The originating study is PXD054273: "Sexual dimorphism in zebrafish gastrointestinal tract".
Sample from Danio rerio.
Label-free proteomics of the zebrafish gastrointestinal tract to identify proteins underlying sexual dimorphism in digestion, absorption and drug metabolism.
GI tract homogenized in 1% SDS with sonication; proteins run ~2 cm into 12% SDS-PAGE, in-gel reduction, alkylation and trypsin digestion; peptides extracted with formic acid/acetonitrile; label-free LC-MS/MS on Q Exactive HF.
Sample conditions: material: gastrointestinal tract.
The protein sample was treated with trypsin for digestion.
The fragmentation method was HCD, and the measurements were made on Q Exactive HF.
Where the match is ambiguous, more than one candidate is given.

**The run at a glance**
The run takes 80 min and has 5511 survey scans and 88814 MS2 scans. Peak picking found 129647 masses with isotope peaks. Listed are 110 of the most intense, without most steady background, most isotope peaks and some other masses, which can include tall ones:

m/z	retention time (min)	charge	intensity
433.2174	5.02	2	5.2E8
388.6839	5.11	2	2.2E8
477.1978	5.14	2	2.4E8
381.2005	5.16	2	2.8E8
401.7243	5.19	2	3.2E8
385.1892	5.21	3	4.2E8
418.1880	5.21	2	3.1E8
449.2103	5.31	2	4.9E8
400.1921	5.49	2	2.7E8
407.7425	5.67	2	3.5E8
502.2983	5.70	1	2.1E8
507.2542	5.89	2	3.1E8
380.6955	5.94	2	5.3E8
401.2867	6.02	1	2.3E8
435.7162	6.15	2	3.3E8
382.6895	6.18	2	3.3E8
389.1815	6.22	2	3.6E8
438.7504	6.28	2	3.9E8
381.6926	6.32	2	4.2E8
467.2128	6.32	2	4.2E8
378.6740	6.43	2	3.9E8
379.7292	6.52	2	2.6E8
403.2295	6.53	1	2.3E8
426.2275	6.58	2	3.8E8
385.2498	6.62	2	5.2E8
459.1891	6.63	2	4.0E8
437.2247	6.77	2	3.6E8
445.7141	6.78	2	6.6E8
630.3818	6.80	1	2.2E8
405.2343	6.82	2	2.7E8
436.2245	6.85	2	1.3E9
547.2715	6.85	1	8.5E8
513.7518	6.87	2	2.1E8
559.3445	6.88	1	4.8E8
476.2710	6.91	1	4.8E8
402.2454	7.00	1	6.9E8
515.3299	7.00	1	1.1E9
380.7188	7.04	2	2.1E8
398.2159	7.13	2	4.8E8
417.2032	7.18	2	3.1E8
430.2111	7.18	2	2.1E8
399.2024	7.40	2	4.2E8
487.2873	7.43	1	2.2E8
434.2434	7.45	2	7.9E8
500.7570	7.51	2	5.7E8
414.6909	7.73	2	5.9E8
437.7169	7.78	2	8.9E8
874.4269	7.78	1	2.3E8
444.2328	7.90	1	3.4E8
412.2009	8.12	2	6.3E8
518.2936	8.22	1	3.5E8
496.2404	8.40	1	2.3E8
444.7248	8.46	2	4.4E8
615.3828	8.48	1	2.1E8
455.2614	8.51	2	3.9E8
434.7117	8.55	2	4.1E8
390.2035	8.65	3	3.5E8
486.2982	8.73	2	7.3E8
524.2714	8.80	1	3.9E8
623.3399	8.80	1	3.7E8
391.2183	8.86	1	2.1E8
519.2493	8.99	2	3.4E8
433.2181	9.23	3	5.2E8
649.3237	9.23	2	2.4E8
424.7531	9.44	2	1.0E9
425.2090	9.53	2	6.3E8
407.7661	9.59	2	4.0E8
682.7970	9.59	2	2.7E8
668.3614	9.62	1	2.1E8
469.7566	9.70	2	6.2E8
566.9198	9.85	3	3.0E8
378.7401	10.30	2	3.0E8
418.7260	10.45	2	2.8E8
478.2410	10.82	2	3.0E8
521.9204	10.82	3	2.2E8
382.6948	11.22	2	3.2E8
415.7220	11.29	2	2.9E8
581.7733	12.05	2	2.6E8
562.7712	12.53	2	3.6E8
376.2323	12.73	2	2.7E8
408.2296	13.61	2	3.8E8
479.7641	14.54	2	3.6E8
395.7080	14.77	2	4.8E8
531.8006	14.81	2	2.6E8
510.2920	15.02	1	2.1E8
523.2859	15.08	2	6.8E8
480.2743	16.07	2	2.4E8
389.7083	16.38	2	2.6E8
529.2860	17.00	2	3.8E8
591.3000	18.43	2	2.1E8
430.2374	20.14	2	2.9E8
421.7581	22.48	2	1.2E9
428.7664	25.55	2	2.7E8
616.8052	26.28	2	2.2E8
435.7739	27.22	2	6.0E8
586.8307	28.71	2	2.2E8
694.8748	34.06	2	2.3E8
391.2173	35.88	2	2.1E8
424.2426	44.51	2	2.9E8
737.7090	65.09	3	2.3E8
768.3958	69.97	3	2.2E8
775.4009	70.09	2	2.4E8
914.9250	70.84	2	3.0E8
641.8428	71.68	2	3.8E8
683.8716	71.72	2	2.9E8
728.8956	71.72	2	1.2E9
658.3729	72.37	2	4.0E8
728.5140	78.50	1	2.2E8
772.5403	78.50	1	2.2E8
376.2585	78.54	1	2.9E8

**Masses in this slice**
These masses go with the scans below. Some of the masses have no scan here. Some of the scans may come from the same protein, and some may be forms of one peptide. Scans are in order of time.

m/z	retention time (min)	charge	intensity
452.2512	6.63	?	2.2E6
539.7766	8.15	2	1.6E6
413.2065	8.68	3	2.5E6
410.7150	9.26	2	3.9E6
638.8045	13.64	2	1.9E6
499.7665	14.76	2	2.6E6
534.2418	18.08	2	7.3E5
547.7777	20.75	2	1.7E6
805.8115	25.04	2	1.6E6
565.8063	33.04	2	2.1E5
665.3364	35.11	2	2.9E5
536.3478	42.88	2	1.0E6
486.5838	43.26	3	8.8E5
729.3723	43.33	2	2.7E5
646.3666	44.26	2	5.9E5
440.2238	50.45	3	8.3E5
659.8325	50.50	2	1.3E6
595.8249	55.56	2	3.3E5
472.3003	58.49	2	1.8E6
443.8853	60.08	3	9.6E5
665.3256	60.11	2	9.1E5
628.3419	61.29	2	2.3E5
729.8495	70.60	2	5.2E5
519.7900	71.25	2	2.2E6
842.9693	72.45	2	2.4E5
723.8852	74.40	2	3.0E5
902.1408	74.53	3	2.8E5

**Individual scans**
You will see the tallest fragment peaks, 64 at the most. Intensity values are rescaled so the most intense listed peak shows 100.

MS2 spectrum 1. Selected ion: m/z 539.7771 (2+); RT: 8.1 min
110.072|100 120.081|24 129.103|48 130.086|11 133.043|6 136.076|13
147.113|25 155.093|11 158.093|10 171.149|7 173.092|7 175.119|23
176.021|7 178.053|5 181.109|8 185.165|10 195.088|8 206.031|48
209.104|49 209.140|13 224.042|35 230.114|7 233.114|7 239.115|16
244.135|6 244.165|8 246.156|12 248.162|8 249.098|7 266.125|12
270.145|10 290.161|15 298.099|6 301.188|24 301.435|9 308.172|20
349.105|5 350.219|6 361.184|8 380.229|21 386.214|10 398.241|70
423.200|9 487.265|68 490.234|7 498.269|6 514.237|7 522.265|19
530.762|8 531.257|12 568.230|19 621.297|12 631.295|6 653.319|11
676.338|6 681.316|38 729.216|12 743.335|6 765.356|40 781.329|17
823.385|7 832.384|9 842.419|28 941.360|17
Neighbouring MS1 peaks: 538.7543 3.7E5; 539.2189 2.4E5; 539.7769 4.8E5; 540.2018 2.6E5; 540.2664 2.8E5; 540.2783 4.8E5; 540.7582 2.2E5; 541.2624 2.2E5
Fragment ions: y1 (147.113), y3 (301.188), y4 (398.241), b2 (266.125), b5 (568.230), b6 (681.316), y1-H2O (129.103), y1-NH3 (130.086), y4-H2O (380.229), b2-NH3 (249.098), a6 (653.319), H immonium (110.072), C(cam) immonium (133.043)
Candidate peptides: {"HQC[Carbamidomethyl]AAIPPGK": "near certain, 99%"}
Protein: Golgi apparatus protein 1 (glg1a, A0A8M1PU45)

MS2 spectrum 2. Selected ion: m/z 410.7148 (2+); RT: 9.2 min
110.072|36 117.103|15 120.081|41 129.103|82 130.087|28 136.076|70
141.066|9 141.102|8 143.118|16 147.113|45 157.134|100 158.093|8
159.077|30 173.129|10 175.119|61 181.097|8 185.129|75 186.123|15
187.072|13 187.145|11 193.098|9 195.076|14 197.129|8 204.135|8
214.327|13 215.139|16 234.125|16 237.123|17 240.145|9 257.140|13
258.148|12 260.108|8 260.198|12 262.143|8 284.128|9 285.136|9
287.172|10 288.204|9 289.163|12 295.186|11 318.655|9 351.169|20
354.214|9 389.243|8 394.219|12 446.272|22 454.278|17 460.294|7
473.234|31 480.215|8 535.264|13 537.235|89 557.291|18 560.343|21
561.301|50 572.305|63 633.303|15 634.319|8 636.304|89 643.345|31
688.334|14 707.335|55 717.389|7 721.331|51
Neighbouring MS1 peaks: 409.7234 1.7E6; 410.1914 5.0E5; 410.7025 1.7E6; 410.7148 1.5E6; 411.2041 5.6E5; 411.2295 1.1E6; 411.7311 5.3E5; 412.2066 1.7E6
Fragment ions: y1 (147.113), y2 (204.135), y3 (351.169), y4 (480.215), y5 (537.235), y6 (636.304), y6++ (318.655), y7 (707.335), b2 (185.129), y1-H2O (129.103), y1-NH3 (130.087), y2-H2O (186.123), y3-CH4SO (287.172), y5-CH4SO (473.234), y6-CH4SO (572.305), y7-CH4SO (643.345), a2 (157.134)
Candidate peptides: {"LAVGEM[Oxidation]GK": "near certain, 99%"}
Protein: 3-hydroxyacyl-CoA dehydrogenase type-2 (hsd17b10, Q5XJS8)

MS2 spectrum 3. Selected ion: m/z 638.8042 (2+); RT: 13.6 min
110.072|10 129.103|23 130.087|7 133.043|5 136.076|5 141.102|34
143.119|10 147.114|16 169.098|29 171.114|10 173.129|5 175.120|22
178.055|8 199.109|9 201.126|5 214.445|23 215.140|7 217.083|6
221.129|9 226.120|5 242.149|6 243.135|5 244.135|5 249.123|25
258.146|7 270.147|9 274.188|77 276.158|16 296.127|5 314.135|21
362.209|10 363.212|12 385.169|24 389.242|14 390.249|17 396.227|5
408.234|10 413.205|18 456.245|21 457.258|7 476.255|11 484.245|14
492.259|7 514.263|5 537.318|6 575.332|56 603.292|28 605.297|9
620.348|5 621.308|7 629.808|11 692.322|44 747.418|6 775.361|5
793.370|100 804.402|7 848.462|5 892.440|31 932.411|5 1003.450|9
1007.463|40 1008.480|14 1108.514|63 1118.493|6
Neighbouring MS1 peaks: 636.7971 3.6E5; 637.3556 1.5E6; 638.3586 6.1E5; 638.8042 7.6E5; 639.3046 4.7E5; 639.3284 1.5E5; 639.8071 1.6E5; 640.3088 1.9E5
Fragment ions: y1 (175.120), y2 (274.188), y4 (476.255), y5 (605.297), y6 (692.322), y7 (793.370), y8 (892.440), y9 (1007.463), y10 (1108.514), y11++ (603.292), b2 (169.098), b3 (270.147), b4 (385.169), b5 (484.245), y7-H2O (775.361), a2 (141.102), a3 (242.149), a5 (456.245), precursor-H2O++ (629.808), internal-PT-CO (171.114), internal-VT-CO (173.129), internal-PT (199.109), internal-VT (201.126), internal-TD (217.083), internal-PTD-H2O (296.127), internal-PTD (314.135), internal-PTDV (413.205)
Candidate peptides: {"APTDVTSESDVR": "near certain, 99%"}
Protein: 3-hydroxyacyl-CoA dehydrogenase type-2 (hsd17b10, Q5XJS8)

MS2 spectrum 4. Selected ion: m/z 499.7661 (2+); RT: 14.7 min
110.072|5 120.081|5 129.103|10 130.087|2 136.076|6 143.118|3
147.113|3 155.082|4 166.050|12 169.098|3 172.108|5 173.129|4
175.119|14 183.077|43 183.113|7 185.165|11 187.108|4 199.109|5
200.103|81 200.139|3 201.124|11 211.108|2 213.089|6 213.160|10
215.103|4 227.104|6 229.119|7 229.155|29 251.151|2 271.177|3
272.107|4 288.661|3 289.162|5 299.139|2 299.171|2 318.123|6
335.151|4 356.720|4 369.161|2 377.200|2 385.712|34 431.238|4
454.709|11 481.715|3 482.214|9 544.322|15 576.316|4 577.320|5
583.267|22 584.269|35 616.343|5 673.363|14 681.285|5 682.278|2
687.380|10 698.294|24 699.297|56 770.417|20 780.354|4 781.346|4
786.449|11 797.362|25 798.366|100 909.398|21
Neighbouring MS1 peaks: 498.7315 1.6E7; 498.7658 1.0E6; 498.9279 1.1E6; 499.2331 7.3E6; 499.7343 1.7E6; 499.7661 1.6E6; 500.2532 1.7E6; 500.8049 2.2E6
Fragment ions: y1 (175.119), y3 (431.238), y4 (544.322), y5 (673.363), y6 (770.417), y6++ (385.712), b2 (229.119), y6-NH3++ (377.200), b2-H2O (211.108), a2 (201.124)
Candidate peptides: {"LDPELQQR": "near certain, 99%"}
Protein: Golgi apparatus protein 1 (glg1a, A0A8M1PU45)
Probably co-isolated: AQVDTFC[Carbamidomethyl]R [z=2] - b2 (200.103), b3 (299.171), y2 (335.151), y4 (583.267), y5 (698.294), y6 (797.362)

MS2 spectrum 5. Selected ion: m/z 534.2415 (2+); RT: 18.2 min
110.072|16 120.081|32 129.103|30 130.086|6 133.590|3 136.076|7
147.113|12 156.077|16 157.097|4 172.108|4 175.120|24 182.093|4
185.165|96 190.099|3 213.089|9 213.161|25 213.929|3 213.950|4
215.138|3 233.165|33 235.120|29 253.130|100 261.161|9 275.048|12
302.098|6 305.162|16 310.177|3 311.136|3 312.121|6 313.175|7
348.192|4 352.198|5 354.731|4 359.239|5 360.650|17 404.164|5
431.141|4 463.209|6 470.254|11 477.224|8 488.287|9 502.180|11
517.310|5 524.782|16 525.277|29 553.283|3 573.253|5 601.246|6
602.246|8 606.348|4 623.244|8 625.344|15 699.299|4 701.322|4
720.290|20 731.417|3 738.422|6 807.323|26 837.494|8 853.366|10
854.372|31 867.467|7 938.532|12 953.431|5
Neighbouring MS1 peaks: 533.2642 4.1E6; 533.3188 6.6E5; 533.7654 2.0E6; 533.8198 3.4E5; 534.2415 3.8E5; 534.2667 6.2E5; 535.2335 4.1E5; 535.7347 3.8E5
Fragment ions: y1 (175.120), y4 (463.209), y5 (623.244), y5++ (312.121), y6 (720.290), y6++ (360.650), y7 (807.323), y7++ (404.164), b2 (261.161), b3 (348.192), a2 (233.165), F immonium (120.081)
Candidate peptides: {"FISPC[Carbamidomethyl]GAC[Carbamidomethyl]R": "near certain, 98%"}
Protein: Cytidine deaminase (cdaa, A0A8M1P5S0)

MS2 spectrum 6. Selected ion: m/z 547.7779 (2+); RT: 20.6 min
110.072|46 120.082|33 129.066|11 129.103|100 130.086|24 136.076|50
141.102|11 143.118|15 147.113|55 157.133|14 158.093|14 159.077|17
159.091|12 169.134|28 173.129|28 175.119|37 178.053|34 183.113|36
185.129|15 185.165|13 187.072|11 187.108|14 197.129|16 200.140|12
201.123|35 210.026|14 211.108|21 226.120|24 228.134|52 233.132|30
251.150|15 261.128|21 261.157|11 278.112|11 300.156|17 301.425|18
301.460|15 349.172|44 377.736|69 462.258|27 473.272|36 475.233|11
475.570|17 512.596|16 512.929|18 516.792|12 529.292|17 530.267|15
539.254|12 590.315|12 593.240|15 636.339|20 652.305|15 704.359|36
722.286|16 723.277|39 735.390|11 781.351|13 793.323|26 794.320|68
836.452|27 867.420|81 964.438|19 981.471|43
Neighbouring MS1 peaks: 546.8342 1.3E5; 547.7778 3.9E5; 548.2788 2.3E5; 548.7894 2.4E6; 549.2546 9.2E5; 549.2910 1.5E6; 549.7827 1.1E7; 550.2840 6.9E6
Fragment ions: y1 (147.113), y3 (349.172), y4 (462.258), y5 (590.315), y6 (704.359), y7 (867.420), y8 (981.471), b2 (228.134), y1-H2O (129.103), y1-NH3 (130.086), y8-NH3 (964.438), b2-NH3 (211.108), a2 (200.140), Y immonium (136.076)
Candidate peptides: {"LNYNQISDK": "near certain, 99%"}
Protein: Prolargin (prelp, A0ACD6B758)

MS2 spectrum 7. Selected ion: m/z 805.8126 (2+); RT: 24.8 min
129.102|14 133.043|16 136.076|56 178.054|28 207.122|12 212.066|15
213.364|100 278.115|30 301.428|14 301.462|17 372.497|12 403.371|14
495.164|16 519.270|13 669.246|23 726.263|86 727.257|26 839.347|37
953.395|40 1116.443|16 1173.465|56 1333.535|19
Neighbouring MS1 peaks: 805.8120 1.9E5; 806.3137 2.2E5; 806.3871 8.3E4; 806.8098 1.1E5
Fragment ions: y5 (669.246), y6 (726.263), y7 (839.347), y8 (953.395), y9 (1116.443), y10 (1173.465), b2 (278.115), b4 (495.164), C(cam) immonium (133.043), Y immonium (136.076)
Candidate peptides: {"YNC[Carbamidomethyl]GYNLGSC[Carbamidomethyl]SC[Carbamidomethyl]R": "near certain, 99%"}
Protein: CUB and zona pellucida-like domain-containing protein 1 isoform X1 (LOC110437703, A0A8M6Z2F2)

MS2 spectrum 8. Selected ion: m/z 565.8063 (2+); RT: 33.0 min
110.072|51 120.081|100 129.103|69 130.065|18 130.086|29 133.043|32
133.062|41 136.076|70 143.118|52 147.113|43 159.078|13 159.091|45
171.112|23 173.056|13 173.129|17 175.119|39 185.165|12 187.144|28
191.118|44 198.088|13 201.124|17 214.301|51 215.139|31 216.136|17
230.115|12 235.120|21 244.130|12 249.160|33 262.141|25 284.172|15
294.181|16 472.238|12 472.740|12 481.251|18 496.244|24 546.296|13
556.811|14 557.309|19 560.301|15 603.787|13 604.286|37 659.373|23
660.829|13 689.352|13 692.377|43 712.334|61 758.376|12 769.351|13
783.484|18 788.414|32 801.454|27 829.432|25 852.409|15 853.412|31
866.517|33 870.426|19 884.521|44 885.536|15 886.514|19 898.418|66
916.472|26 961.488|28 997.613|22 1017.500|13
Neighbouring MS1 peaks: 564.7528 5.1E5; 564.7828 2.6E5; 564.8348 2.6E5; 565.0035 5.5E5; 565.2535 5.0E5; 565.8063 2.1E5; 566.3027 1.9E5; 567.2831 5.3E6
Fragment ions: y1 (175.119), y5 (659.373), y6 (788.414), y7 (916.472), b2 (215.139), b4 (472.238), a2 (187.144)
Candidate peptides: {"ITQEIEELR": "very likely, 90%"}
Protein: Nesprin-3 (syne3, X1WGA9)

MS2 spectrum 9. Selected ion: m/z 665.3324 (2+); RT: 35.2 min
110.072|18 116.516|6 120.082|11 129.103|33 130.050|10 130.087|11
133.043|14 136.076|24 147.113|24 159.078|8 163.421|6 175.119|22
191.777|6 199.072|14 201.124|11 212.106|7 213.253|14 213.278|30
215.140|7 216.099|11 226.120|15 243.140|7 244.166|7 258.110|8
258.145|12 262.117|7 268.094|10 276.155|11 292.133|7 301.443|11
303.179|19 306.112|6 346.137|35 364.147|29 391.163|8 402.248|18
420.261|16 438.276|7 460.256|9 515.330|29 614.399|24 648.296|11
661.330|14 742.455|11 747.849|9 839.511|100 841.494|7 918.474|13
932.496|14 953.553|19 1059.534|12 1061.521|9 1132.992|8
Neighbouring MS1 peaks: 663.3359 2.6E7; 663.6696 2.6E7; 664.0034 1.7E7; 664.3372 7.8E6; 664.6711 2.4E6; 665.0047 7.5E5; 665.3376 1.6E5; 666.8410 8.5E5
Fragment ions: y1 (175.119), y2 (303.179), y3 (402.248), y4 (515.330), y5 (614.399), y6 (742.455), y7 (839.511), y7++ (420.261), y8 (953.553), b1 (130.050), b2-H2O (199.072), C(cam) immonium (133.043)
Candidate peptides: {"[Acetyl]-SSC[Carbamidomethyl]NPQVLVQR": "near certain, 99%"}
Protein: Cytidine deaminase (cdaa, A0A8M1P5S0)

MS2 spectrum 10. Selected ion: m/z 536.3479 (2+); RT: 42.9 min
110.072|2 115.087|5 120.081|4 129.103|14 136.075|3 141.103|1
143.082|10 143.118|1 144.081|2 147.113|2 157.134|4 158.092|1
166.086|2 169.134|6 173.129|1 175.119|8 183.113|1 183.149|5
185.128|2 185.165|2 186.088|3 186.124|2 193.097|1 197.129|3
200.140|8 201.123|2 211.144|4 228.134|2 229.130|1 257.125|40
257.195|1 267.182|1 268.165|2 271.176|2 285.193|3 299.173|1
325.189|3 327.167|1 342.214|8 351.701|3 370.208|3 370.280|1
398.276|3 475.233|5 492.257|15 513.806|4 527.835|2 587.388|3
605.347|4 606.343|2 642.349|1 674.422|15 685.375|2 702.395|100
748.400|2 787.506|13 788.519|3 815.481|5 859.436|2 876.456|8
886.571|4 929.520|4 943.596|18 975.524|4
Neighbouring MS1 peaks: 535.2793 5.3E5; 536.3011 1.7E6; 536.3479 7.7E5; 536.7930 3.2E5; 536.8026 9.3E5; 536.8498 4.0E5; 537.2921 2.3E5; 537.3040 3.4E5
Fragment ions: y1 (175.119), y5 (587.388), y6 (674.422), y7 (787.506), y8 (886.571), y9 (943.596), b2 (186.124), b3 (285.193), b4 (398.276), y1-NH3 (158.092), y2-NH3 (271.176), b3-H2O (267.182), b3-NH3 (268.165), a3 (257.195), a4 (370.280), precursor-NH3++ (527.835)
Candidate peptides: {"KGVISSLVLR": "near certain, 99%"}
Protein: Sodium/nucleoside cotransporter 1 isoform X1 (slc28a1, A0AC58HUD0)
Probably co-isolated: AANLPLPGYR [z=2] - b2 (143.082), b3 (257.125), b4 (370.208), y4 (492.257), y6 (702.395), y7 (815.481), y8 (929.520)

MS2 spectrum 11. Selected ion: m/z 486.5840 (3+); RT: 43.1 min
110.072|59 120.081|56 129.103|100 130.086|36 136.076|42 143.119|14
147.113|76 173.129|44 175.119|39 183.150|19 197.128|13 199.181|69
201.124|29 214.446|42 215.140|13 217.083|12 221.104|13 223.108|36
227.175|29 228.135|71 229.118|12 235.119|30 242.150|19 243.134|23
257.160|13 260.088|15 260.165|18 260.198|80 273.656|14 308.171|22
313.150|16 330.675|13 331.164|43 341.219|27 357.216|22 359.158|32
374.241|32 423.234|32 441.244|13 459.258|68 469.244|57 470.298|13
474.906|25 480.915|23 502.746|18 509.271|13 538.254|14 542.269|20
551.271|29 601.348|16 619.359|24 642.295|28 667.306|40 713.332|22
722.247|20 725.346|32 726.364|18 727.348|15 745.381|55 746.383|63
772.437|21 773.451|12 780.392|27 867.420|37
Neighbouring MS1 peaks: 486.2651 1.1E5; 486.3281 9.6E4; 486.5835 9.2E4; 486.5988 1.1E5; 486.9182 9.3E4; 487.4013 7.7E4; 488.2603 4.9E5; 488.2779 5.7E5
Fragment ions: y1 (175.119), y3 (423.234), y4 (538.254), y5 (667.306), y6 (780.392), y7 (867.420), y8++ (502.746), y9++ (551.271), b3 (357.216), y9-H2O++ (542.269), b6-H2O++ (330.675), b6-NH3++ (331.164), precursor-NH3+++ (480.915), H immonium (110.072), F immonium (120.081)
Candidate peptides: {"KDLPHSLEDFTR": "near certain, 99%"}
Protein: 3-hydroxyacyl-CoA dehydrogenase type-2 (hsd17b10, Q5XJS8)

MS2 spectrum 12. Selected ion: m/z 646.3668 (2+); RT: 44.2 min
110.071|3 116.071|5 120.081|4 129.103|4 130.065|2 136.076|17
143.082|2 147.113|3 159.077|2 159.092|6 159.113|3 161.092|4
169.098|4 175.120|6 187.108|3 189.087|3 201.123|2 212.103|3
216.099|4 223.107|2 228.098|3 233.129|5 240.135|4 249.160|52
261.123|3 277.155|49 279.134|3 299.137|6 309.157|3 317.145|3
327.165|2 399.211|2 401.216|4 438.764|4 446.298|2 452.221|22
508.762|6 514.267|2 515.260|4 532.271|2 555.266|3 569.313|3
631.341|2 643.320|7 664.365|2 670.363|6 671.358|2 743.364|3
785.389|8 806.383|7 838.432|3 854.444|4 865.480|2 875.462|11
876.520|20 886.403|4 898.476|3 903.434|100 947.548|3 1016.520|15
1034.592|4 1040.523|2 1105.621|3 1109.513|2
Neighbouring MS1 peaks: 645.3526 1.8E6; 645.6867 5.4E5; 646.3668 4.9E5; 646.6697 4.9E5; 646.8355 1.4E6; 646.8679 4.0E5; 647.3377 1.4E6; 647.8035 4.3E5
Fragment ions: y1 (147.113), y4 (446.298), y8 (876.520), y8++ (438.764), y9 (947.548), y10 (1034.592), y11 (1105.621), b2 (187.108), y1-H2O (129.103), b2-H2O (169.098), b3-H2O (240.135), b4-H2O (327.165), a2 (159.113), Y immonium (136.076)
Candidate peptides: {"VSASAPGYLTVVK": "near certain, 99%"}
Protein: Carboxypeptidase E (cpe, Q6NSM5)
Probably co-isolated: YIIPYQNPER [z=2] - y1 (175.120), b2 (277.155), y3 (401.216), y4 (515.260), y5 (643.320), y6 (806.383), y7 (903.434), y8 (1016.520)

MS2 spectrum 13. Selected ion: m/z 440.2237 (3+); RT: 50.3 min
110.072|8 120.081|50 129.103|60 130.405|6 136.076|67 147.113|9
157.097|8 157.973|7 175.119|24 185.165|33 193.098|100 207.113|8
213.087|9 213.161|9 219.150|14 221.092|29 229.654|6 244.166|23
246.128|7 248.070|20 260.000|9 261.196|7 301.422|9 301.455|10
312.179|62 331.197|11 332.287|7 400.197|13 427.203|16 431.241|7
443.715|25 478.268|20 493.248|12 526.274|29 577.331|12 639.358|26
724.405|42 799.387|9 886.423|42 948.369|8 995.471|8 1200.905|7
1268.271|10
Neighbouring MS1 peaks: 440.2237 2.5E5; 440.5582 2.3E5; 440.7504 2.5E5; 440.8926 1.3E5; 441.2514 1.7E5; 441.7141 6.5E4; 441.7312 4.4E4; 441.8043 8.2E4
Fragment ions: y1 (175.119), y2 (312.179), y3 (427.203), y4 (526.274), y5 (639.358), y6 (799.387), y6++ (400.197), y7 (886.423), y7++ (443.715), y8++ (493.248), b2 (221.092), a2 (193.098), internal-LV-CO (185.165), internal-LV (213.161), internal-SC[Carbamidomethyl] (248.070), H immonium (110.072), Y immonium (136.076)
Candidate peptides: {"GYLVSC[Carbamidomethyl]LVDHR": "near certain, 99%"}
Protein: Golgi apparatus protein 1 (glg1a, A0A8M1PU45)

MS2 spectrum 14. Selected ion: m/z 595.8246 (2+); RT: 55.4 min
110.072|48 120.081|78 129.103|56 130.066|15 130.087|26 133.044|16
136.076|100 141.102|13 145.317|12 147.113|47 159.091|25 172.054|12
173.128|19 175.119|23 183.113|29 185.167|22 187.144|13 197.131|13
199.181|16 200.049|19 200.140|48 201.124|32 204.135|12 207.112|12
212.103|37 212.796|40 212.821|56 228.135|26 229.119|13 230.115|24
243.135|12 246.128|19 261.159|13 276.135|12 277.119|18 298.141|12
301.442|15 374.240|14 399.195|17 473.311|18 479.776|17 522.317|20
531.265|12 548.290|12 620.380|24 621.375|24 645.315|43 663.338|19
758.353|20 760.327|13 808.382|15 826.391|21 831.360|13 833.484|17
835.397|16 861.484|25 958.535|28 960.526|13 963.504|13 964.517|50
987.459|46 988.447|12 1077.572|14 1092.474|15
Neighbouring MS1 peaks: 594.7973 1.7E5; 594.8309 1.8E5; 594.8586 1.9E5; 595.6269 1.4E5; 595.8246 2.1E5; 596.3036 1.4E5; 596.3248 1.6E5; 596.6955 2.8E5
Fragment ions: y1 (147.113), y3 (374.240), y4 (473.311), y5 (620.380), y8 (963.504), y9 (1077.572), b2 (228.135), y1-H2O (129.103), y1-NH3 (130.087), a2 (200.140), F immonium (120.081)
Candidate peptides: {"LNDDLFVQVK": "very likely, 85%", "something unlisted": "long shot, 15%"}
Protein: CUB and zona pellucida-like domain-containing protein 1 isoform X1 (LOC110437703, A0A8M6Z2F2)

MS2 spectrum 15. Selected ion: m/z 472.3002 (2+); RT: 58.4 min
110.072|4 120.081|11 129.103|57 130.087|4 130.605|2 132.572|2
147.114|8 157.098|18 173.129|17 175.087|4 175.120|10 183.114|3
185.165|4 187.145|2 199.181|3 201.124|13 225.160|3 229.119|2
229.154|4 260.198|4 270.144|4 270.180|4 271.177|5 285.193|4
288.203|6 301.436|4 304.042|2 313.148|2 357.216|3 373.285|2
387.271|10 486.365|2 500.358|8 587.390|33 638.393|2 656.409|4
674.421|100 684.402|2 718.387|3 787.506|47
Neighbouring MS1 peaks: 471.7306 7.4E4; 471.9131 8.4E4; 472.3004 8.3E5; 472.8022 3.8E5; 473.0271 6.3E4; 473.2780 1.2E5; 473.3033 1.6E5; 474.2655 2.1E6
Compared with scan 10, this peptide measures about 128.10 Da lighter. Recurring here: that scan's y1, y5, y6 and y7. Shifted by that mass: scan 10's b3 to 157.098 (b2 here), b4 to 270.180 (b3 here).
Fragment ions: y1 (175.120), y2 (288.203), y3 (387.271), y4 (500.358), y5 (587.390), y6 (674.421), y7 (787.506), b2 (157.098), b3 (270.180), b4 (357.216), y2-NH3 (271.177), y5-H2O++ (285.193), b7-H2O (638.393), a2 (129.103), internal-IS-CO (173.129), internal-IS-H2O (183.114), internal-IS (201.124)
Candidate peptides: {"GVISSLVLR": "near certain, 99%"}
Protein: Sodium/nucleoside cotransporter 1 isoform X1 (slc28a1, A0AC58HUD0)

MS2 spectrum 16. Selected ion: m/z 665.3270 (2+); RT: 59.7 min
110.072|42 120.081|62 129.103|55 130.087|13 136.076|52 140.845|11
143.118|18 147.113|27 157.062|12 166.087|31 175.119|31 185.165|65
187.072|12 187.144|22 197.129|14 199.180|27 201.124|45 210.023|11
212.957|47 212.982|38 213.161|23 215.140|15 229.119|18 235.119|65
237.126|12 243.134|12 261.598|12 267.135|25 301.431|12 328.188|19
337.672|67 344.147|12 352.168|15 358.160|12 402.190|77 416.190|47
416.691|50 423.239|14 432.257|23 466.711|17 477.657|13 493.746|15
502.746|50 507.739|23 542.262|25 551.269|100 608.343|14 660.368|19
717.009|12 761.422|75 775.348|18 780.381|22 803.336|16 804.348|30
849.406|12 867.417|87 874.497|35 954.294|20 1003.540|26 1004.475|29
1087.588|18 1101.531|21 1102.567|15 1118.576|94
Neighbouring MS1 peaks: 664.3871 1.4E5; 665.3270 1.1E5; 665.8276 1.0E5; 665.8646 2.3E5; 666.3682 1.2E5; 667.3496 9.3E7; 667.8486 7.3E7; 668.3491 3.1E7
Relative to scan 11, the neutral mass is about 128.09 Da lighter. The peaks in common include that scan's y1, y3, y6, y7, y8++ and y9++. Moved by the same mass: that scan's b3 to 229.119 (b2 here).
Fragment ions: y1 (175.119), y3 (423.239), y6 (780.381), y7 (867.417), y8 (1004.475), y8++ (502.746), y9 (1101.531), y9++ (551.269), b2 (229.119), y7-H2O (849.406), y8-H2O++ (493.746), y9-H2O++ (542.262), a2 (201.124), internal-LED (358.160), H immonium (110.072), F immonium (120.081)
Candidate peptides: {"DLPHSLEDFTR": "near certain, 99%"}
Protein: 3-hydroxyacyl-CoA dehydrogenase type-2 (hsd17b10, Q5XJS8)

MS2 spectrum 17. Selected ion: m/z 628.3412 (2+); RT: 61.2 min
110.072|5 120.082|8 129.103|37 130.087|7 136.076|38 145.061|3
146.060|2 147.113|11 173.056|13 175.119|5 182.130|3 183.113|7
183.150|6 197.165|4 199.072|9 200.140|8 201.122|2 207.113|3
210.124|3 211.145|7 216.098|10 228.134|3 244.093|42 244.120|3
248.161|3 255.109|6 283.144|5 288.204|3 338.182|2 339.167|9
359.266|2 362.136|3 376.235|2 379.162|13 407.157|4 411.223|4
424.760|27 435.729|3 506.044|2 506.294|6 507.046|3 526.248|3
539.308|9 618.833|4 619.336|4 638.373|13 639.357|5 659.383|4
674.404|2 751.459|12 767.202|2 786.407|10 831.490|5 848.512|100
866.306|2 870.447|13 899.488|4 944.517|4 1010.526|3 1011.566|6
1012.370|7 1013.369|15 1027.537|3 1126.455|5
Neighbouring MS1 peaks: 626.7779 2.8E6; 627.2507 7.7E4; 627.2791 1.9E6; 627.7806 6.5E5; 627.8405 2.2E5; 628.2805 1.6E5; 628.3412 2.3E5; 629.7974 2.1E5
Fragment ions: y1 (147.113), y2 (248.161), y3 (411.223), y4 (526.248), y6 (786.407), y7 (899.488), y8 (1027.537), b2 (228.134), y1-H2O (129.103), y1-NH3 (130.087), y8-NH3 (1010.526), b2-H2O (210.124), b3-H2O (338.182), b3-NH3 (339.167), a2 (200.140), precursor-H2O++ (618.833), F immonium (120.082), Y immonium (136.076), precursor-H2O++ 13C (619.336)
Candidate peptides: {"QVQIFLDYTK at M+1": "very likely, 95%"}
Protein: Sodium/nucleoside cotransporter 1 isoform X1 (slc28a1, A0AC58HUD0)

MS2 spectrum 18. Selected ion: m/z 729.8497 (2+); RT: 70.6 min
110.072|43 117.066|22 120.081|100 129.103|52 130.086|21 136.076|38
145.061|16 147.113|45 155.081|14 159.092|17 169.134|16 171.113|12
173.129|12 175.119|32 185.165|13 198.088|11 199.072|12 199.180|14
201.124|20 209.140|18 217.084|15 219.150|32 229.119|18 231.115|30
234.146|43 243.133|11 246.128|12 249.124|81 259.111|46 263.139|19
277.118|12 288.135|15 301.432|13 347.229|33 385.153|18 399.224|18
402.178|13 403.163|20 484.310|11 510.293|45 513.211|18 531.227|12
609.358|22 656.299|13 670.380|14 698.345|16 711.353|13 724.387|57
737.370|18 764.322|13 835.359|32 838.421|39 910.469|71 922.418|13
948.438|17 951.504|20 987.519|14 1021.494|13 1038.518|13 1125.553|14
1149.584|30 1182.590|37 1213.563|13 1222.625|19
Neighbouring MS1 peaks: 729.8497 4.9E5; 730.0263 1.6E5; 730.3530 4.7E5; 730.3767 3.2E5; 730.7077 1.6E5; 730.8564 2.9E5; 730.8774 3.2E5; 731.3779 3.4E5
Fragment ions: y1 (147.113), y2 (234.146), y3 (347.229), y4 (510.293), y5 (609.358), y6 (724.387), y7 (910.469), y8 (1038.518), y9 (1125.553), y10 (1182.590), b2 (277.118), y1-H2O (129.103), y1-NH3 (130.086), y8-NH3 (1021.494), b2-H2O (259.111), b4-H2O (403.163), b5-H2O (531.227), a2 (249.124), internal-GS-CO (117.066), internal-GS (145.061), internal-LS-CO (173.129), internal-LS (201.124), internal-VY (263.139), internal-SQW (402.178), F immonium (120.081), Y immonium (136.076), W immonium (159.092)
Candidate peptides: {"EFGSQWDVYLSK": "near certain, 99%"}
Protein: Cytidine deaminase (cdaa, A0A8M1P5S0)

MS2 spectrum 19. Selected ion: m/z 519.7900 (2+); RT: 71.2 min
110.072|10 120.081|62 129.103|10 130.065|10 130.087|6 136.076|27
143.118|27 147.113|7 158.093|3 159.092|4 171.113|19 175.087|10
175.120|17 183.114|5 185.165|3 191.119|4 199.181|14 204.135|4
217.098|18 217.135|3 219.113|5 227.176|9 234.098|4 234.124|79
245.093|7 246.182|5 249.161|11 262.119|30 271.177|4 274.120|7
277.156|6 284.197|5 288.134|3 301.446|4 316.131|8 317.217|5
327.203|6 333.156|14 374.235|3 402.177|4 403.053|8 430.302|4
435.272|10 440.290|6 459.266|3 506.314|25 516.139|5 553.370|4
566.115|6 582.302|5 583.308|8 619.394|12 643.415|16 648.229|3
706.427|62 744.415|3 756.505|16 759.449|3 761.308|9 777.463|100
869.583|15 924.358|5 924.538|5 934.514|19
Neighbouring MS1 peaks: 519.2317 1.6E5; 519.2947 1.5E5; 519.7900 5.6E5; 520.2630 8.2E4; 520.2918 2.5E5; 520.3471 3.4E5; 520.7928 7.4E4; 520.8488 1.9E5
Fragment ions: y1 (175.120), y3 (435.272), y4 (506.314), y5 (619.394), y6 (706.427), y7 (777.463), y8 (924.538), b2 (262.119), b3 (333.156), y1-NH3 (158.093), y2-NH3 (271.177), y7-H2O (759.449), b2-NH3 (245.093), b3-NH3 (316.131), b4-H2O (402.177), a2 (234.124), internal-FA-CO (191.119), internal-FA (219.113), F immonium (120.081)
Candidate peptides: {"NFASLAFLR": "near certain, 99%"}
Protein: Prolargin (prelp, A0ACD6B758)

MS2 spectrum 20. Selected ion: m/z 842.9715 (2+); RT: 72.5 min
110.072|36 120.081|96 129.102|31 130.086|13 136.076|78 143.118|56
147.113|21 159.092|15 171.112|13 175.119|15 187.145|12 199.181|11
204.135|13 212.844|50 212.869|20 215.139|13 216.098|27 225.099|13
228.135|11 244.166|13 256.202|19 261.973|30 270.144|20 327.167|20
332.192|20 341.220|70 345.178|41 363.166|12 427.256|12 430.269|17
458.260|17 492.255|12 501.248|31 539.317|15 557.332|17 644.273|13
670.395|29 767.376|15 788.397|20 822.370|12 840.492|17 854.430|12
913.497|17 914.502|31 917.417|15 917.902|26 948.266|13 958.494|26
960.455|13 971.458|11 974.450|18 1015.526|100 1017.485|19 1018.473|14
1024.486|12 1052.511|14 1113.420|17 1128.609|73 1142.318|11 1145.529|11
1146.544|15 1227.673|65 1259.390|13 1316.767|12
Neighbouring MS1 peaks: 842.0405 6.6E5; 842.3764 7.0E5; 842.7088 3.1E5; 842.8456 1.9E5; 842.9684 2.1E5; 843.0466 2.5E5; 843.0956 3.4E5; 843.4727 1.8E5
Fragment ions: y1 (147.113), y2 (244.166), y3 (341.220), y4 (501.248), y7 (788.397), y9 (958.494), y10 (1015.526), y11 (1128.609), y12 (1227.673), b4 (345.178), b5 (458.260), b6 (557.332), y1-H2O (129.102), y1-NH3 (130.086), b3-H2O (270.144), b4-H2O (327.167), b6-H2O (539.317), a5 (430.269), internal-IGG (228.135)
Candidate peptides: {"SSLGIVIGGLSSIC[Carbamidomethyl]PPK": "near certain, 99%"}
Protein: Sodium/nucleoside cotransporter 1 isoform X1 (slc28a1, A0AC58HUD0)

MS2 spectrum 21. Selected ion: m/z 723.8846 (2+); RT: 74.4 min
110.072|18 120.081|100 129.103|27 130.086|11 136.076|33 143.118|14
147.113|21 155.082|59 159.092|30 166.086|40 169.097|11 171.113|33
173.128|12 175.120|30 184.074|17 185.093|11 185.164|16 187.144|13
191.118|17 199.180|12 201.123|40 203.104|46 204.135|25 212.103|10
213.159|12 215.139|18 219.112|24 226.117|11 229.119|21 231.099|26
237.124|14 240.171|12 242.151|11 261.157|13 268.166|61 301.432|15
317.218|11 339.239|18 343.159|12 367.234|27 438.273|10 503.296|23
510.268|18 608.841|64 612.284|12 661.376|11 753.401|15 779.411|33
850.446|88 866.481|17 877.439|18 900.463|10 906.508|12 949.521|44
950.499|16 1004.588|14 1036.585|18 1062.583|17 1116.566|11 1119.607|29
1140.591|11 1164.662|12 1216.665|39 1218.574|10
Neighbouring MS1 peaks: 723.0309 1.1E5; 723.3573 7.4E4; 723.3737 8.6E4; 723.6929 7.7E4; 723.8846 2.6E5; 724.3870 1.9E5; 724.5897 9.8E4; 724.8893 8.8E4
Fragment ions: y1 (147.113), y2 (204.135), y3 (317.218), y4 (503.296), y6 (779.411), y7 (850.446), y8 (949.521), y9 (1062.583), y10 (1119.607), y11 (1216.665), y11++ (608.841), b2 (231.099), y1-H2O (129.103), y1-NH3 (130.086), a2 (203.104), internal-GL-CO (143.118), internal-PG (155.082), internal-GL (171.113), internal-LV-CO (185.164), internal-AF-CO (191.118), internal-LV (213.159), internal-AF (219.112), internal-PGL (268.166), internal-PGLV (367.234), internal-PGLVA (438.273), F immonium (120.081), W immonium (159.092)
Candidate peptides: {"TEPGLVAFEWLGK": "near certain, 99%"}
Protein: Sodium/nucleoside cotransporter 1 isoform X1 (slc28a1, A0AC58HUD0)

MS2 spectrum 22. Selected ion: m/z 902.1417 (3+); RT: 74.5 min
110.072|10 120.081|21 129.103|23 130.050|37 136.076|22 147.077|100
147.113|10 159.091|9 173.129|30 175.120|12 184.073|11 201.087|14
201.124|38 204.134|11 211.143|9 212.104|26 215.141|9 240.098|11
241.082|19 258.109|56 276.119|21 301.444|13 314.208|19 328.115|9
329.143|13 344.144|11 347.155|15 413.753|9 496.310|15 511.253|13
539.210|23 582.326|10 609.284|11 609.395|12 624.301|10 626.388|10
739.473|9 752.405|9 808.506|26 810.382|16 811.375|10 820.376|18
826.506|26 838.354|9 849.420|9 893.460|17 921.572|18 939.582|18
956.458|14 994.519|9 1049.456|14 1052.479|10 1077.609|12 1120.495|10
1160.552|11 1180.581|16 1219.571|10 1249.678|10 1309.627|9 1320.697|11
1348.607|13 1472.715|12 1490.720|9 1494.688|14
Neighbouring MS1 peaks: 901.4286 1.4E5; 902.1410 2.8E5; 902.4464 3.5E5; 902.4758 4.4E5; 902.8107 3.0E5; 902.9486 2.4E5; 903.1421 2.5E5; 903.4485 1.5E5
Fragment ions: y1 (147.077), y2 (276.119), y3 (347.155), y9 (956.458), y14 (1494.688), b2 (201.124), b3 (314.208), b8 (826.506), b9 (939.582), y1-NH3 (130.050), y2-H2O (258.109), y3-H2O (329.143), b5-H2O (496.310), b6-H2O (609.395), b8-H2O (808.506), b9-H2O (921.572), a2 (173.129), internal-AE (201.087), internal-PL (211.143), internal-PN (212.104), internal-PDD (328.115), internal-PLAND (511.253), internal-PNPDD (539.210), internal-PDDPLA (609.284)
Candidate peptides: {"TVLLSIQALLSAPNPDDPLANDVAEQ": "very likely, 90%"}
Protein: Ubiquitin-conjugating enzyme E2N-like (ube2nb, Q7T3F3)

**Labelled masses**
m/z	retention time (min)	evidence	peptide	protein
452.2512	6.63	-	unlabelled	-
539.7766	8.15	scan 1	HQC[Carbamidomethyl]AAIPPGK	glg1a
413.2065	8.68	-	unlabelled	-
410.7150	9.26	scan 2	LAVGEM[Oxidation]GK	hsd17b10
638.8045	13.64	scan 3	APTDVTSESDVR	hsd17b10
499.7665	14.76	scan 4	LDPELQQR	glg1a
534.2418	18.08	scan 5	FISPC[Carbamidomethyl]GAC[Carbamidomethyl]R	cdaa
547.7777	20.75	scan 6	LNYNQISDK	prelp
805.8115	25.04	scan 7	YNC[Carbamidomethyl]GYNLGSC[Carbamidomethyl]SC[Carbamidomethyl]R	CUB and zona pellucida-like domain-containing protein 1 isoform X1 (A0A8M6Z2F2)
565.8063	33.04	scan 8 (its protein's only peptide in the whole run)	ITQEIEELR	syne3 (rests on one peptide)
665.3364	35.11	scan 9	[Acetyl]-SSC[Carbamidomethyl]NPQVLVQR	cdaa
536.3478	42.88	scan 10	KGVISSLVLR	slc28a1
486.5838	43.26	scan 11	KDLPHSLEDFTR	hsd17b10
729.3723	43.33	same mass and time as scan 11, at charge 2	KDLPHSLEDFTR	hsd17b10
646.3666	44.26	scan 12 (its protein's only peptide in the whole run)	VSASAPGYLTVVK	cpe (rests on one peptide)
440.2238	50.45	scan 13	GYLVSC[Carbamidomethyl]LVDHR	glg1a
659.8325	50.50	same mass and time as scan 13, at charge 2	GYLVSC[Carbamidomethyl]LVDHR	glg1a
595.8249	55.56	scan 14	LNDDLFVQVK	CUB and zona pellucida-like domain-containing protein 1 isoform X1 (A0A8M6Z2F2)
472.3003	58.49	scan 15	GVISSLVLR	slc28a1
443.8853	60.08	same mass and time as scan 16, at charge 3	DLPHSLEDFTR	hsd17b10
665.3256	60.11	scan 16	DLPHSLEDFTR	hsd17b10
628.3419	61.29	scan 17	QVQIFLDYTK at M+1	slc28a1
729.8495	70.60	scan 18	EFGSQWDVYLSK	cdaa
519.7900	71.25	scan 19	NFASLAFLR	prelp
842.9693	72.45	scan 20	SSLGIVIGGLSSIC[Carbamidomethyl]PPK	slc28a1
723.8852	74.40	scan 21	TEPGLVAFEWLGK	slc28a1
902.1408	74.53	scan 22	TVLLSIQALLSAPNPDDPLANDVAEQ	ube2nb

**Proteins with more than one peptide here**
- Scans 1, 4 and 13: 3 peptides of Golgi apparatus protein 1 (glg1a, A0A8M1PU45). These scans cover residues 163-173, 601-608 and 1047-1056 of its 1149 residues.
- Scans 2, 3, 11 and 16: 4 peptides of 3-hydroxyacyl-CoA dehydrogenase type-2 (hsd17b10, Q5XJS8). These scans cover residues 60-71, 104-115 and 130-137 of its 260 residues.
- Scans 5, 9 and 18: 3 peptides of Cytidine deaminase (cdaa, A0A8M1P5S0). These scans cover residues 2-12, 86-94 and 99-110 of its 139 residues.
- Scans 6 and 19: 2 peptides of Prolargin (prelp, A0ACD6B758). These scans cover residues 266-283 of its 378 residues.
- Scans 7 and 14: 2 peptides of CUB and zona pellucida-like domain-containing protein 1 isoform X1 (LOC110437703, A0A8M6Z2F2). These scans cover residues 46-58 and 451-460 of its 593 residues.
- Scans 10, 15, 17, 20 and 21: 5 peptides of Sodium/nucleoside cotransporter 1 isoform X1 (slc28a1, A0AC58HUD0). These scans cover residues 222-244 and 541-567 of its 655 residues.